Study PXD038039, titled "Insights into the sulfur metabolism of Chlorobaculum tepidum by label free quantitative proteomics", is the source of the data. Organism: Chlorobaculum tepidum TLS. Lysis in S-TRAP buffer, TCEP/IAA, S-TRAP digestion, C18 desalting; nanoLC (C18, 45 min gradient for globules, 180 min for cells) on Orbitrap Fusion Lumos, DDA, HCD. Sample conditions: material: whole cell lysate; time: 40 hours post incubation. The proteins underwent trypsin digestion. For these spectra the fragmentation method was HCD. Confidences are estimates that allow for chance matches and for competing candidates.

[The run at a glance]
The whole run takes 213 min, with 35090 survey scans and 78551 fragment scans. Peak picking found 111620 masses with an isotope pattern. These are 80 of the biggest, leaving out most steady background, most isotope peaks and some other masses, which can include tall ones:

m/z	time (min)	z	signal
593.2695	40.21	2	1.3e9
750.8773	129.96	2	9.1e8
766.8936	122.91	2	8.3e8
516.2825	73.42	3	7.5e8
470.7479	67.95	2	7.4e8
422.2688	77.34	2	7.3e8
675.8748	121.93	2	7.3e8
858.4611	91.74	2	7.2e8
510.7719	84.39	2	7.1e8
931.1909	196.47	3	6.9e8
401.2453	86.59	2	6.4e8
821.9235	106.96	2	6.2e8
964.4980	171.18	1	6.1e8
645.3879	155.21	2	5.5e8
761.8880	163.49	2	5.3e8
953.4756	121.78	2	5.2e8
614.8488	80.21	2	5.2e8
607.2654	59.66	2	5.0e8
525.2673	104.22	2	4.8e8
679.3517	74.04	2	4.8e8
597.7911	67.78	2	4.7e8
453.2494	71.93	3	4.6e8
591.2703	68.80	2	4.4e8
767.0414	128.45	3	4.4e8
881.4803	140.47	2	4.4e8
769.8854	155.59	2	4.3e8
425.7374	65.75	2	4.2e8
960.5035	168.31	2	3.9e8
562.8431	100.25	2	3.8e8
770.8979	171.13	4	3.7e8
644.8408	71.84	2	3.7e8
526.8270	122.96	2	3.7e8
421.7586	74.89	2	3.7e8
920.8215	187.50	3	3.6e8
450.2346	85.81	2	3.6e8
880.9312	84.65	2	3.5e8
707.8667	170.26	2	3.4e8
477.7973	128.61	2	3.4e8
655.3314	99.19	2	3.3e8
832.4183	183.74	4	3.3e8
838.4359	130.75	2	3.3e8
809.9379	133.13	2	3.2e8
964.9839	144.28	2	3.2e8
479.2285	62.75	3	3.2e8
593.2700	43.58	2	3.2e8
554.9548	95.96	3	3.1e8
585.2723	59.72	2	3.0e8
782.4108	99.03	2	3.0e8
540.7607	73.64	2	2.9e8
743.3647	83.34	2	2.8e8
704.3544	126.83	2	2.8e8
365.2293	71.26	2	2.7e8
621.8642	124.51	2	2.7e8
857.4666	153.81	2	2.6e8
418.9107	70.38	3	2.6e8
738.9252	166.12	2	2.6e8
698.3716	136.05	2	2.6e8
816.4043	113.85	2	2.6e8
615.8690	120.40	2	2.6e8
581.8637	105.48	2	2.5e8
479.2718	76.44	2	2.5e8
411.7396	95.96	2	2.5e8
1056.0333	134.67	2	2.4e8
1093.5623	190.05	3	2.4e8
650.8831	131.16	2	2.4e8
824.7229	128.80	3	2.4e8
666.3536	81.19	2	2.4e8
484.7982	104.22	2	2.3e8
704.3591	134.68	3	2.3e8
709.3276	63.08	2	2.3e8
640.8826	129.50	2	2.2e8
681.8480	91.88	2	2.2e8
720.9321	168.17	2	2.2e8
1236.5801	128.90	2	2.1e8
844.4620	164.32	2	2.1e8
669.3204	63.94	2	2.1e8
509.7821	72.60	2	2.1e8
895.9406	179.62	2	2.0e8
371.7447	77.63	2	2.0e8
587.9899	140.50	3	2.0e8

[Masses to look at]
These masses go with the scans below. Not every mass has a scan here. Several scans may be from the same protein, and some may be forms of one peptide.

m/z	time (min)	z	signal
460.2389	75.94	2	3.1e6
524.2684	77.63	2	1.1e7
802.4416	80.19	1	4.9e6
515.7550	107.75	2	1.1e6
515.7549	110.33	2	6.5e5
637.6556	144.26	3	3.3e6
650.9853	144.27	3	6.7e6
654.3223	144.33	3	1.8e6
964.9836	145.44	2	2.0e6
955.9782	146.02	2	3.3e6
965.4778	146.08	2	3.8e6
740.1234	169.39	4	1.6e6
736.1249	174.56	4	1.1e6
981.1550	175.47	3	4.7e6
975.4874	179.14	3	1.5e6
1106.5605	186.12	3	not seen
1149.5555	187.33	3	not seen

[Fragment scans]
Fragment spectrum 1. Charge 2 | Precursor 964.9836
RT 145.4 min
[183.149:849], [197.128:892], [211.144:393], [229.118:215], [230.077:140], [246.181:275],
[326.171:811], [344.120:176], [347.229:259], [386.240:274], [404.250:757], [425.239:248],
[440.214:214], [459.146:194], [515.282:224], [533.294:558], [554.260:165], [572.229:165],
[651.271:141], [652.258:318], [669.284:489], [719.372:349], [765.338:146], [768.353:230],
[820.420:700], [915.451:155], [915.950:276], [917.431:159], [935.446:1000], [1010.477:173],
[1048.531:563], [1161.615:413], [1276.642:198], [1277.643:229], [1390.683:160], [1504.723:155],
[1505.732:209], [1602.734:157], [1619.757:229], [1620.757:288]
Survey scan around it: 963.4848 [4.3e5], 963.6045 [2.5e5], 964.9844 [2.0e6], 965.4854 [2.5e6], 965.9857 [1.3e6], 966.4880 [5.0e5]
Peak labels:
- 246.181: y2
- 347.229: y3
- 404.250: y4
- 533.294: y5
- 719.372: y6
- 820.420: y7
- 935.446: y8
- 1048.531: y9
- 1161.615: y10
- 1276.642: y11
- 1390.683: y12
- 1504.723: y13
- 1619.757: y14
- 915.451: y16^2
- 197.128: b2
- 425.239: b4
- 768.353: b7
- 386.240: y4-H2O
- 515.282: y5-H2O
- 917.431: y8-H2O
- 1602.734: y14-NH3
- 183.149: internal PL-CO
- 211.144: internal PL
- 229.118: internal LD
- 230.077: internal DN
- 326.171: internal PLD
- 344.120: internal DNN
- 440.214: internal PLDN
- 459.146: internal DNND
- 554.260: internal PLDNN
- 669.284: internal PLDNND
- 915.950: y16^2 iso1
- 1277.643: y11 iso1
- 1505.732: y13 iso1
- 1620.757: y14 iso1
ID: VPLDNNDLIDTWEGTVK, probability 99%
Source protein: Bacteriochlorophyll a protein (fmoA, Q46393)

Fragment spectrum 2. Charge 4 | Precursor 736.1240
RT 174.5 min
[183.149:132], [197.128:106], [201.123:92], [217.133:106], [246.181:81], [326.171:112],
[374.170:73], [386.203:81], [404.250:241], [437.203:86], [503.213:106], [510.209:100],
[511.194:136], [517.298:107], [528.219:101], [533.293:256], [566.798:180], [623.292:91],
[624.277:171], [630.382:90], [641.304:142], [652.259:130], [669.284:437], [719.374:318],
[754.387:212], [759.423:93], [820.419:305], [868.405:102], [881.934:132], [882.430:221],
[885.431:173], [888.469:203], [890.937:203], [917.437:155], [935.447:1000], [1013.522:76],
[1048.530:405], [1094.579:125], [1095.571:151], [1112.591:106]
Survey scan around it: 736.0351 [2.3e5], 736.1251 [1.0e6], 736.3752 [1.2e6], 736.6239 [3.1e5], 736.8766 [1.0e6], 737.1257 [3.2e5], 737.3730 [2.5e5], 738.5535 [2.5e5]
Against scan 1, the neutral mass is about 1012.51 Da heavier. Shared peaks include scan 1's y2, y4, y5, y6, y7, y8 and y9.
Peak labels:
- 246.181: y2
- 404.250: y4
- 533.293: y5
- 719.374: y6
- 820.419: y7
- 935.447: y8
- 1048.530: y9
- 528.219: b4
- 641.304: b5
- 754.387: b6
- 885.431: b7
- 1013.522: b8
- 1112.591: b9
- 890.937: b15^2
- 917.437: y8-H2O
- 510.209: b4-H2O
- 511.194: b4-NH3
- 623.292: b5-H2O
- 624.277: b5-NH3
- 868.405: b7-NH3
- 1094.579: b9-H2O
- 1095.571: b9-NH3
- 881.934: b15-H2O^2
- 882.430: b15-NH3^2
- 197.128: internal VP
- 201.123: internal TV
- 326.171: internal PLD
- 669.284: internal PLDNND
ID: QFHDILMKVPLDNNDLIDTWEGTVK, probability 99%
Source protein: Bacteriochlorophyll a protein (fmoA, Q46393)

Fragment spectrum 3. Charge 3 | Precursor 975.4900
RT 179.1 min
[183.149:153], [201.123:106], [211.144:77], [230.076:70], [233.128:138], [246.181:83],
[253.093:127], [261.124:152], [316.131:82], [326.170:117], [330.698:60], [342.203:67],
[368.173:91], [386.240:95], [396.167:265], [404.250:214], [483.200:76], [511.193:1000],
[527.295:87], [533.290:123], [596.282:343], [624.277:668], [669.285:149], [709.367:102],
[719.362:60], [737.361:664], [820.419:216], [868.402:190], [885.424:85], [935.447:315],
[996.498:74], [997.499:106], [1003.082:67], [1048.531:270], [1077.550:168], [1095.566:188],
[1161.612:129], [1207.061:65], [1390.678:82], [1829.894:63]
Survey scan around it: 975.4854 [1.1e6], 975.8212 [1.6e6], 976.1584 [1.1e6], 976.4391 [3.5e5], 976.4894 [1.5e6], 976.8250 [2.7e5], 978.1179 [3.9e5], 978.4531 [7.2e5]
Against scan 2, this peptide measures about 17.02 Da lighter. Recurring here: that scan's y2, y4, y5, y7, y8 and y9. Shifted by that mass: that scan's b4 to 511.193, b5 to 624.277, b6 to 737.361, b7 to 868.402, b8 to 996.498.
Peak labels:
- 246.181: y2
- 404.250: y4
- 533.290: y5
- 820.419: y7
- 935.447: y8
- 1048.531: y9
- 1161.612: y10
- 1390.678: y12
- 1829.894: y16
- 396.167: b3
- 511.193: b4
- 624.277: b5
- 737.361: b6
- 868.402: b7
- 996.498: b8
- 1095.566: b9
- 386.240: y4-H2O
- 1077.550: b9-H2O
- 368.173: a3
- 483.200: a4
- 596.282: a5
- 709.367: a6
- 183.149: internal PL-CO
- 201.123: internal TV
- 211.144: internal PL
- 230.076: internal DN
- 253.093: internal HD
- 316.131: internal WE
- 326.170: internal PLD
- 342.203: internal DIL
- 669.285: internal PLDNND
ID: (-17.03)-QFHDILMKVPLDNNDLIDTWEGTVK, probability 99%
Source protein: Bacteriochlorophyll a protein (fmoA, Q46393)

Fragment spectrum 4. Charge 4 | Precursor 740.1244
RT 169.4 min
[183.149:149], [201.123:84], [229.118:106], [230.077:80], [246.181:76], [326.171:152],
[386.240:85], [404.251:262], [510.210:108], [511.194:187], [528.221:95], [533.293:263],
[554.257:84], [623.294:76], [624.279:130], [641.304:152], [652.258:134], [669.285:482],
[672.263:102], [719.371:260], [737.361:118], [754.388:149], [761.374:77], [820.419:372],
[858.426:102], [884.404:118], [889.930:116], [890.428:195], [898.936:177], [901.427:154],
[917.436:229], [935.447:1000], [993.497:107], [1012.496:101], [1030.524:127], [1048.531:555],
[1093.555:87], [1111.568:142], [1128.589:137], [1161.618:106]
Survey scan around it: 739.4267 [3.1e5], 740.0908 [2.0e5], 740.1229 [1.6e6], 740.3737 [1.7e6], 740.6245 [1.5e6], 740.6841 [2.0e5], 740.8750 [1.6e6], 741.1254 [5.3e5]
Relative to scan 2, this peptide measures about 16.00 Da heavier. Shared peaks include that scan's b6, y2, y4, y5, y6, y7, y8 and y9. Moved by the same mass, divided by the ion's charge: scan 2's b7 to 901.427, b9 to 1128.589, b15^2 to 898.936.
Peak labels:
- 246.181: y2
- 404.251: y4
- 533.293: y5
- 719.371: y6
- 820.419: y7
- 935.447: y8
- 1048.531: y9
- 1161.618: y10
- 528.221: b4
- 641.304: b5
- 754.388: b6
- 901.427: b7
- 1128.589: b9
- 898.936: b15^2
- 386.240: y4-H2O
- 917.436: y8-H2O
- 1030.524: y9-H2O
- 510.210: b4-H2O
- 511.194: b4-NH3
- 623.294: b5-H2O
- 624.279: b5-NH3
- 737.361: b6-NH3
- 884.404: b7-NH3
- 1012.496: b8-NH3
- 1111.568: b9-NH3
- 889.930: b15-H2O^2
- 890.428: b15-NH3^2
- 201.123: internal TV
- 229.118: internal DI
- 230.077: internal DN
- 326.171: internal PLD
- 554.257: internal PLDNN
- 669.285: internal PLDNND
ID: QFHDILM(+15.99)KVPLDNNDLIDTWEGTVK, probability 99%
Source protein: Bacteriochlorophyll a protein (fmoA, Q46393)

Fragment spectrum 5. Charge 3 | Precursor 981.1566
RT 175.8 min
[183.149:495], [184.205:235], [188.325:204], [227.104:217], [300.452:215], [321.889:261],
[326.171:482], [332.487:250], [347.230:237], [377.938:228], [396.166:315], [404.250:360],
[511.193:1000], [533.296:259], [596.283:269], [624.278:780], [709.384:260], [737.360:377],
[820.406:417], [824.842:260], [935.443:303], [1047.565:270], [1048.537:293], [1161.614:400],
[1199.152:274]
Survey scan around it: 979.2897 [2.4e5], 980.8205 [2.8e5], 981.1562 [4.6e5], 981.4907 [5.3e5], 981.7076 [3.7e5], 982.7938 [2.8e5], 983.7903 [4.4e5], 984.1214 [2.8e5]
Same neutral mass as scan 2, in a different charge state. Shared peaks include that scan's y4, y5, y7, y8 and y9.
Peak labels:
- 347.230: y3
- 404.250: y4
- 533.296: y5
- 820.406: y7
- 935.443: y8
- 1048.537: y9
- 1161.614: y10
- 396.166: b3-NH3
- 511.193: b4-NH3
- 624.278: b5-NH3
- 737.360: b6-NH3
- 326.171: internal PLD
ID: QFHDILMKVPLDNNDLIDTWEGTVK, probability 90%
Source protein: Bacteriochlorophyll a protein (fmoA, Q46393)

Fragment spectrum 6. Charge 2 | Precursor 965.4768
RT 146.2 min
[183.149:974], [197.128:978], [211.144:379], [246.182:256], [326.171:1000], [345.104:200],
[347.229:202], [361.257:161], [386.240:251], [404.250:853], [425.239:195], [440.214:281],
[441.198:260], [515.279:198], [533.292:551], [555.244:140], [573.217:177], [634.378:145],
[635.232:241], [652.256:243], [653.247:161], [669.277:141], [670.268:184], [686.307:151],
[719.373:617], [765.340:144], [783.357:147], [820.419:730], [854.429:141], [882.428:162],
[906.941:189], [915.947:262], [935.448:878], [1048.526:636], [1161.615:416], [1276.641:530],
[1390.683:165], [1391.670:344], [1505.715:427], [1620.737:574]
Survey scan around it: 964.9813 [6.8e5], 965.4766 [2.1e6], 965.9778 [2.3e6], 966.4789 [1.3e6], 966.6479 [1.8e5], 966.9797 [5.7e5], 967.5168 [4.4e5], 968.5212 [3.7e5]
Relative to scan 1, this peptide measures about 0.99 Da heavier. Shared peaks include scan 1's y4, y5, y6, y7, y8, y9, y10 and y11. Moved by the same mass, divided by the ion's charge: scan 1's y12 to 1391.670, y13 to 1505.715, y14 to 1620.737, y16^2 to 915.947.
Peak labels:
- 246.182: y2
- 347.229: y3
- 404.250: y4
- 533.292: y5
- 719.373: y6
- 820.419: y7
- 935.448: y8
- 1048.526: y9
- 1161.615: y10
- 1276.641: y11
- 1391.670: y12
- 1505.715: y13
- 1620.737: y14
- 915.947: y16^2
- 197.128: b2
- 425.239: b4
- 882.428: b8
- 386.240: y4-H2O
- 515.279: y5-H2O
- 906.941: y16-H2O^2
- 854.429: a8
- 183.149: internal PL-CO
- 211.144: internal PL
- 326.171: internal PLD
- 345.104: internal DNN(+0.98)
- 440.214: internal PLDN
- 555.244: internal PLDNN(+0.98)
- 670.268: internal PLDNN(+0.98)D
ID: VPLDNN(+0.98)DLIDTWEGTVK, probability 60% or VPLDN(+0.98)NDLIDTWEGTVK, probability 40%
Source protein: Bacteriochlorophyll a protein (fmoA, Q46393)

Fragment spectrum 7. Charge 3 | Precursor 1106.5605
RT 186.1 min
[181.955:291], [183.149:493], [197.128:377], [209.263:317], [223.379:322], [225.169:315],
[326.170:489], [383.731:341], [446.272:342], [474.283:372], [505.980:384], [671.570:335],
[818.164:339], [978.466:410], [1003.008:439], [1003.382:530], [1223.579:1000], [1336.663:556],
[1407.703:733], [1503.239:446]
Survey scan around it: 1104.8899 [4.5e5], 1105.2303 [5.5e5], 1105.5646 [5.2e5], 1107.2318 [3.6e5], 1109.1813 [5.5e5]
Peak labels:
- 474.283: y3
- 1223.579: y11
- 1336.663: y12
- 1407.703: y13
- 197.128: b2
- 326.170: internal PLD
ID: VPLDNNDLIDTWEGTVKAIGSTGAFNDWIR, probability 60%
Source protein: Bacteriochlorophyll a protein (fmoA, Q46393), if the peptide is right

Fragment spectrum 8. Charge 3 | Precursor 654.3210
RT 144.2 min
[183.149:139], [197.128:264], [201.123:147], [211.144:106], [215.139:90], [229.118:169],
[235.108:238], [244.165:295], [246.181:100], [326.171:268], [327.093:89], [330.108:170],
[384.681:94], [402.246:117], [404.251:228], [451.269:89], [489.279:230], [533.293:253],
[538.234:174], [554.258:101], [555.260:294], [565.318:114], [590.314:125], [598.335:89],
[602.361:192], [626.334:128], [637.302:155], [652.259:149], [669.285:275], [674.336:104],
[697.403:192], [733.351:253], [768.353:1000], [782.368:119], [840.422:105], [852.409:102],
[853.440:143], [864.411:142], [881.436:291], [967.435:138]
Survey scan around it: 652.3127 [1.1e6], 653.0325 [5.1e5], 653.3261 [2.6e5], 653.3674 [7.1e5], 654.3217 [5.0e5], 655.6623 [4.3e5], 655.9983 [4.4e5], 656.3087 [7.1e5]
Relative to scan 1, the neutral mass is about 31.99 Da heavier. The peaks in common include scan 1's b2, b7, y2, y4 and y5. Moved by the same mass: scan 1's y7 to 852.409, y8 to 967.435.
Peak labels:
- 246.181: y2
- 404.251: y4
- 533.293: y5
- 852.409: y7
- 967.435: y8
- 197.128: b2
- 768.353: b7
- 881.436: b8
- 733.351: y6-H2O
- 864.411: b8-NH3
- 853.440: a8
- 326.171: internal PLD
- 554.258: internal PLDNN
- 669.285: internal PLDNND
ID: VPLDNNDLIDTW(+31.99)EGTVK, probability 90%
Source protein: Bacteriochlorophyll a protein (fmoA, Q46393)

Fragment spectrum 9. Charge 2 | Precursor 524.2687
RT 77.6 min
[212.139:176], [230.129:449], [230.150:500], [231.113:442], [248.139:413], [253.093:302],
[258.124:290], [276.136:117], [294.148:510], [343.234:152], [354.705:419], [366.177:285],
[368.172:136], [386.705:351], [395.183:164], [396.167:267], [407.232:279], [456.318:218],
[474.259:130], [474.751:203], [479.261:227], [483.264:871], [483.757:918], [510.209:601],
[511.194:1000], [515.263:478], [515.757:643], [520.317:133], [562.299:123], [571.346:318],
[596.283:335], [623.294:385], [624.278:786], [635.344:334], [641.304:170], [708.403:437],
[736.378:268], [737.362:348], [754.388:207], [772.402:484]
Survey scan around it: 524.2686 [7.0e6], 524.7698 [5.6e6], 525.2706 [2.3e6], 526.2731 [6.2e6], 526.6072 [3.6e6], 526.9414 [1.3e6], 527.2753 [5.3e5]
Peak labels:
- 294.148: y2
- 407.232: y3
- 520.317: y4
- 635.344: y5
- 772.402: y6
- 386.705: y6^2
- 276.136: b2
- 641.304: b5
- 754.388: b6
- 230.150: y2-CH4SO
- 343.234: y3-CH4SO
- 456.318: y4-CH4SO
- 571.346: y5-CH4SO
- 708.403: y6-CH4SO
- 354.705: y6-CH4SO^2
- 258.124: b2-H2O
- 395.183: b3-H2O
- 396.167: b3-NH3
- 510.209: b4-H2O
- 511.194: b4-NH3
- 623.294: b5-H2O
- 624.278: b5-NH3
- 736.378: b6-H2O
- 737.362: b6-NH3
- 248.139: a2
- 515.263: precursor-H2O^2
- 515.757: precursor-NH3^2
- 253.093: internal HD
- 366.177: internal HDI
- 479.261: internal HDIL
ID: QFHDILM(+15.99)K, probability 99%
Source protein: Bacteriochlorophyll a protein (fmoA, Q46393)

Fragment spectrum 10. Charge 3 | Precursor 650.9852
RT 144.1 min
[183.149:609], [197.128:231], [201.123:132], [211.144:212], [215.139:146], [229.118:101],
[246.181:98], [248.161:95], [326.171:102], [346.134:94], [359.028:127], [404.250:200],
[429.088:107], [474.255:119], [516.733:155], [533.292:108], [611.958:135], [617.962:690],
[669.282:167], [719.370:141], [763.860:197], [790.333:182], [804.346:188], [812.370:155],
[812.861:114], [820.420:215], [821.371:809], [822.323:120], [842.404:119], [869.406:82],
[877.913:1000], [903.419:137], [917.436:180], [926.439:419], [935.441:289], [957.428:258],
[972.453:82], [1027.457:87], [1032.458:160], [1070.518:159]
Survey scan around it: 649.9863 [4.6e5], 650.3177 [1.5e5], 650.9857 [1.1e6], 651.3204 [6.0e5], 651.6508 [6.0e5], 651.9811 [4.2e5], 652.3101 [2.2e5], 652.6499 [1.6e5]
Relative to scan 1, the neutral mass is about 21.98 Da heavier. The peaks in common include that scan's b2, y2, y4, y5, y6, y7 and y8. Moved by the same mass, divided by the ion's charge: scan 1's b7 to 790.333, y16^2 to 926.439.
Peak labels:
- 246.181: y2
- 404.250: y4
- 533.292: y5
- 719.370: y6
- 820.420: y7
- 935.441: y8
- 763.860: y13^2
- 821.371: y14^2
- 877.913: y15^2
- 926.439: y16^2
- 617.962: y16^3
- 197.128: b2
- 790.333: b7
- 903.419: b8
- 917.436: y8-H2O
- 812.370: y14-H2O^2
- 812.861: y14-NH3^2
- 869.406: y15-NH3^2
- 183.149: internal PL-CO
- 201.123: internal TV
- 211.144: internal PL
- 229.118: internal LD
- 326.171: internal PLD
ID: VPLDNNDLIDTWEGTVK plus a sodium ion in place of a proton (+21.982 Da), site not determined, probability 90%
Source protein: Bacteriochlorophyll a protein (fmoA, Q46393)

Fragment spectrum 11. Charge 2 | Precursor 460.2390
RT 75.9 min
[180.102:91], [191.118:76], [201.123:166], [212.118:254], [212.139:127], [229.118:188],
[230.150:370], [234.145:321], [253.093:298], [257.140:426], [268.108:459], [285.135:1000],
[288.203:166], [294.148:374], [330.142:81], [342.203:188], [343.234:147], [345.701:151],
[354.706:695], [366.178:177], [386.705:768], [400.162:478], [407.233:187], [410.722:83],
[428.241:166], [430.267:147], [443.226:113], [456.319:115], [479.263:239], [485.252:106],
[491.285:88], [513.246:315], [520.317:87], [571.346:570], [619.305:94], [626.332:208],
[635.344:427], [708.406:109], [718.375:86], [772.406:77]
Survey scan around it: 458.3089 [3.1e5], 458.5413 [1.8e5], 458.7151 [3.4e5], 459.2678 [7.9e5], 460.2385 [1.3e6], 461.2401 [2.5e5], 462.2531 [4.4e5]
Against scan 9, this peptide measures about 128.06 Da lighter. Shared peaks include that scan's y2, y3, y4, y5, y6 and y6^2. Shifted by that mass: that scan's b5 to 513.246 (b4 here), b6 to 626.332 (b5 here).
Peak labels:
- 294.148: y2
- 407.233: y3
- 520.317: y4
- 635.344: y5
- 772.406: y6
- 386.705: y6^2
- 285.135: b2
- 400.162: b3
- 513.246: b4
- 626.332: b5
- 230.150: y2-CH4SO
- 343.234: y3-CH4SO
- 456.319: y4-CH4SO
- 571.346: y5-CH4SO
- 708.406: y6-CH4SO
- 354.706: y6-CH4SO^2
- 257.140: a2
- 485.252: a4
- 428.241: precursor-CH4SO^2
- 201.123: internal DI-CO
- 229.118: internal DI
- 253.093: internal HD
- 342.203: internal DIL
- 366.178: internal HDI
- 479.263: internal HDIL
ID: FHDILM(+15.99)K, probability 99%
Source protein: Bacteriochlorophyll a protein (fmoA, Q46393)

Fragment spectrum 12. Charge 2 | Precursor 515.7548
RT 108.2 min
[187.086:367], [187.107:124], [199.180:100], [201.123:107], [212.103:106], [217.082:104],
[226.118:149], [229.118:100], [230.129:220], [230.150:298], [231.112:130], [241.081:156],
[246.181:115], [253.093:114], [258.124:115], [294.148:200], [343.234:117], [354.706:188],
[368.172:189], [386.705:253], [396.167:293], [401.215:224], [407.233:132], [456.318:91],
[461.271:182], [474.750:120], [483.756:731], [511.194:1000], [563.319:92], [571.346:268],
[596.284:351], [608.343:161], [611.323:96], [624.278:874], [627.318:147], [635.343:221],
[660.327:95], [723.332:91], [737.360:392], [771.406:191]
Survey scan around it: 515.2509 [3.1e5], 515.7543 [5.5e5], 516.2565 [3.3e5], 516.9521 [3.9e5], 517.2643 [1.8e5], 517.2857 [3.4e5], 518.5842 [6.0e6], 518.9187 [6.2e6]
Compared with scan 9, this peptide measures about 17.03 Da lighter. Shared peaks include that scan's y2, y3, y5 and y6^2. Shifted by that mass: scan 9's b5 to 624.278, b6 to 737.360.
Peak labels:
- 294.148: y2
- 407.233: y3
- 635.343: y5
- 386.705: y6^2
- 396.167: b3
- 511.194: b4
- 624.278: b5
- 737.360: b6
- 230.150: y2-CH4SO
- 343.234: y3-CH4SO
- 456.318: y4-CH4SO
- 571.346: y5-CH4SO
- 354.706: y6-CH4SO^2
- 231.112: a2
- 368.172: a3
- 596.284: a5
- 483.756: precursor-CH4SO^2
- 201.123: internal DI-CO
- 229.118: internal DI
- 253.093: internal HD
ID: (-17.03)-QFHDILM(+15.99)K, probability 99%
Source protein: Bacteriochlorophyll a protein (fmoA, Q46393)

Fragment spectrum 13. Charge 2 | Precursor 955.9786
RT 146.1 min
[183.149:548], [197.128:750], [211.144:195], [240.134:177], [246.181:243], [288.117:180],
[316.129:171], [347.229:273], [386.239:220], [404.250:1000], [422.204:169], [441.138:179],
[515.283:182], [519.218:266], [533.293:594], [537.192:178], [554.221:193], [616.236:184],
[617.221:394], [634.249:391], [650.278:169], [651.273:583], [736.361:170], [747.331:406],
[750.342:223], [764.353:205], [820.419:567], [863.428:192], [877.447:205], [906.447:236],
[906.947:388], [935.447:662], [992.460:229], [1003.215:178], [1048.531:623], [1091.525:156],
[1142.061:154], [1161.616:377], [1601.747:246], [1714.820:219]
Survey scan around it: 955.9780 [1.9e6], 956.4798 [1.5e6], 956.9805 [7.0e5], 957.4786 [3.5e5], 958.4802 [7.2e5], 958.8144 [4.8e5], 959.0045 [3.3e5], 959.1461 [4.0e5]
Peak labels:
- 246.181: y2
- 347.229: y3
- 404.250: y4
- 533.293: y5
- 820.419: y7
- 935.447: y8
- 1048.531: y9
- 1161.616: y10
- 1601.747: y14
- 1714.820: y15
- 906.447: y16^2
- 197.128: b2
- 750.342: b7
- 863.428: b8
- 386.239: y4-H2O
- 515.283: y5-H2O
- 183.149: internal PL-CO
- 211.144: internal PL
- 288.117: internal EGT
- 316.129: internal WE
- 422.204: internal PLD(-18.01)N
- 441.138: internal D(-18.01)NND
- 651.273: internal PLD(-18.01)NND
- 906.947: y16^2 iso1
ID: VPLD(-18.01)NNDLIDTWEGTVK, probability 45% or VPLDNND(-18.01)LIDTWEGTVK, probability 45%
Source protein: Bacteriochlorophyll a protein (fmoA, Q46393)

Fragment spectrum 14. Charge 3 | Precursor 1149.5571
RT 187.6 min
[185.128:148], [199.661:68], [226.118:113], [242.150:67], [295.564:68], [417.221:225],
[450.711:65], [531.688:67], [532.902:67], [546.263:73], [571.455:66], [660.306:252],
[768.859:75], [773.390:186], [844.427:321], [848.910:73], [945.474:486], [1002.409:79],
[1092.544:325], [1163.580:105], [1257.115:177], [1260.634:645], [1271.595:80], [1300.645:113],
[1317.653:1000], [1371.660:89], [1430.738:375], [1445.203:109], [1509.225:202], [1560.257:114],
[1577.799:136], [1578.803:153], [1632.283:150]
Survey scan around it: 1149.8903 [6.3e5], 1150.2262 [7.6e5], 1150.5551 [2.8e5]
Peak labels:
- 417.221: y4
- 546.263: y5
- 660.306: y6
- 773.390: y7
- 844.427: y8
- 945.474: y9
- 1092.544: y10
- 1163.580: y11
- 1260.634: y12
- 1317.653: y13
- 1430.738: y14
- 1577.799: y15
- 1257.115: y21^2
- 1371.660: y23^2
- 1445.203: y24^2
- 1509.225: y26^2
- 185.128: b2
- 242.150: b3
- 768.859: b14^2
- 226.118: internal GPA
- 1578.803: y15 iso1
ID: AIGSTGAFNDW(+31.99)IRDFWFIGPAFTALNEGGQR, probability 65% or AIGSTGAFNDWIRDFW(+31.99)FIGPAFTALNEGGQR, probability 20%
Source protein: Bacteriochlorophyll a protein (fmoA, Q46393)

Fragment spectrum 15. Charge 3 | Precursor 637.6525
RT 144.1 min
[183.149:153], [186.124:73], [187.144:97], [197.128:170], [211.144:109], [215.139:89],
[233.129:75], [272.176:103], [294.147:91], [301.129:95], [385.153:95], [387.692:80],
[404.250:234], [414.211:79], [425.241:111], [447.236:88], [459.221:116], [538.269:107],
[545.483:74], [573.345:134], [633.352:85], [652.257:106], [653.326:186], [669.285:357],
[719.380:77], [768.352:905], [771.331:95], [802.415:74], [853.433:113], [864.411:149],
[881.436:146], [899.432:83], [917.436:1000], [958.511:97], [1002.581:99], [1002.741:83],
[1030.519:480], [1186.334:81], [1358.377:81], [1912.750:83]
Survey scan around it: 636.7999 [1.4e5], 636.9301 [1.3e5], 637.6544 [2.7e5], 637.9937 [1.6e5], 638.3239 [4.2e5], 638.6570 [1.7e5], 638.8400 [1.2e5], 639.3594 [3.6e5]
Against scan 1, this peptide measures about 18.02 Da lighter. Recurring here: scan 1's b2, b4, b7 and y4. Shifted by that mass: that scan's y7 to 802.415, y8 to 917.436, y9 to 1030.519.
Peak labels:
- 404.250: y4
- 802.415: y7
- 917.436: y8
- 459.221: y8^2
- 1030.519: y9
- 197.128: b2
- 425.241: b4
- 653.326: b6
- 768.352: b7
- 881.436: b8
- 899.432: y8-H2O
- 864.411: b8-NH3
- 183.149: internal PL-CO
- 211.144: internal PL
- 385.153: internal DT(-18.01)W
- 669.285: internal PLDNND
ID: VPLDNNDLIDT(-18.01)WEGTVK, probability 75% or VPLDNNDLID(-18.01)TWEGTVK, probability 15%
Source protein: Bacteriochlorophyll a protein (fmoA, Q46393)

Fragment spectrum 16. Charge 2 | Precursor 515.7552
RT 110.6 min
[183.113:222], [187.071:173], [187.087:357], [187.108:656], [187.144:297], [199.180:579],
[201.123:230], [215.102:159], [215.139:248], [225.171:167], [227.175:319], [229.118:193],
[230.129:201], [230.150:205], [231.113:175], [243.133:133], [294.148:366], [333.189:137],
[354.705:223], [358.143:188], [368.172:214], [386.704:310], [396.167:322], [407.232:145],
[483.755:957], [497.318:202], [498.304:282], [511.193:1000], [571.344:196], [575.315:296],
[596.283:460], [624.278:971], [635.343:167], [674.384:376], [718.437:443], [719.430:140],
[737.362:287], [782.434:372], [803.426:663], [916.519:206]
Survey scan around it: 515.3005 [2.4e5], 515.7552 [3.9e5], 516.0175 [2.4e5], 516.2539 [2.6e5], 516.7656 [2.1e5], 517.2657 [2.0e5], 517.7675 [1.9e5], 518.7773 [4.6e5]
The same precursor as scan 12, but 2 min later. The peaks in common include that scan's b3, b4, b5, b6, y2, y3, y5 and y6^2.
Peak labels:
- 294.148: y2
- 407.232: y3
- 635.343: y5
- 386.704: y6^2
- 396.167: b3
- 511.193: b4
- 624.278: b5
- 737.362: b6
- 230.150: y2-CH4SO
- 571.344: y5-CH4SO
- 354.705: y6-CH4SO^2
- 231.113: a2
- 368.172: a3
- 596.283: a5
- 483.755: precursor-CH4SO^2
ID: (-17.03)-QFHDILM(+15.99)K, probability 99%
Source protein: Bacteriochlorophyll a protein (fmoA, Q46393)

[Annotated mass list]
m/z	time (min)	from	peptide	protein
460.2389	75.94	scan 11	FHDILM(+15.99)K	fmoA
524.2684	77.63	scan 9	QFHDILM(+15.99)K	fmoA
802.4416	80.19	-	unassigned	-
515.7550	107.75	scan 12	(-17.03)-QFHDILM(+15.99)K	fmoA
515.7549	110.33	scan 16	(-17.03)-QFHDILM(+15.99)K	fmoA
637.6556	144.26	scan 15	VPLDNNDLIDT(-18.01)WEGTVK (site uncertain)	fmoA
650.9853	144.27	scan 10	VPLDNNDLIDTWEGTVK with a sodium ion in place of a proton (+21.982 Da); the site is not settled	fmoA
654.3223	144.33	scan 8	VPLDNNDLIDTW(+31.99)EGTVK	fmoA
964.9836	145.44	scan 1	VPLDNNDLIDTWEGTVK	fmoA
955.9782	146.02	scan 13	VPLD(-18.01)NNDLIDTWEGTVK (site uncertain)	fmoA
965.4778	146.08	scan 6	VPLDNN(+0.98)DLIDTWEGTVK (site uncertain)	fmoA
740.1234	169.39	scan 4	QFHDILM(+15.99)KVPLDNNDLIDTWEGTVK	fmoA
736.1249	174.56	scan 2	QFHDILMKVPLDNNDLIDTWEGTVK	fmoA
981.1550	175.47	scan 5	QFHDILMKVPLDNNDLIDTWEGTVK	fmoA
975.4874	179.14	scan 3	(-17.03)-QFHDILMKVPLDNNDLIDTWEGTVK	fmoA
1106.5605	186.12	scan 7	VPLDNNDLIDTWEGTVKAIGSTGAFNDWIR (uncertain)	fmoA, if the peptide is right
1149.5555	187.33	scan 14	AIGSTGAFNDW(+31.99)IRDFWFIGPAFTALNEGGQR (site uncertain)	fmoA

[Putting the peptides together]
- Scans 1, 2, 3, 4, 5, 6, 8, 9, 10, 11, 12, 13, 14, 15 and 16: 5 peptides of Bacteriochlorophyll a protein (fmoA, Q46393). These scans cover residues 144-199 of its 366 residues. Scan 7 may belong here too.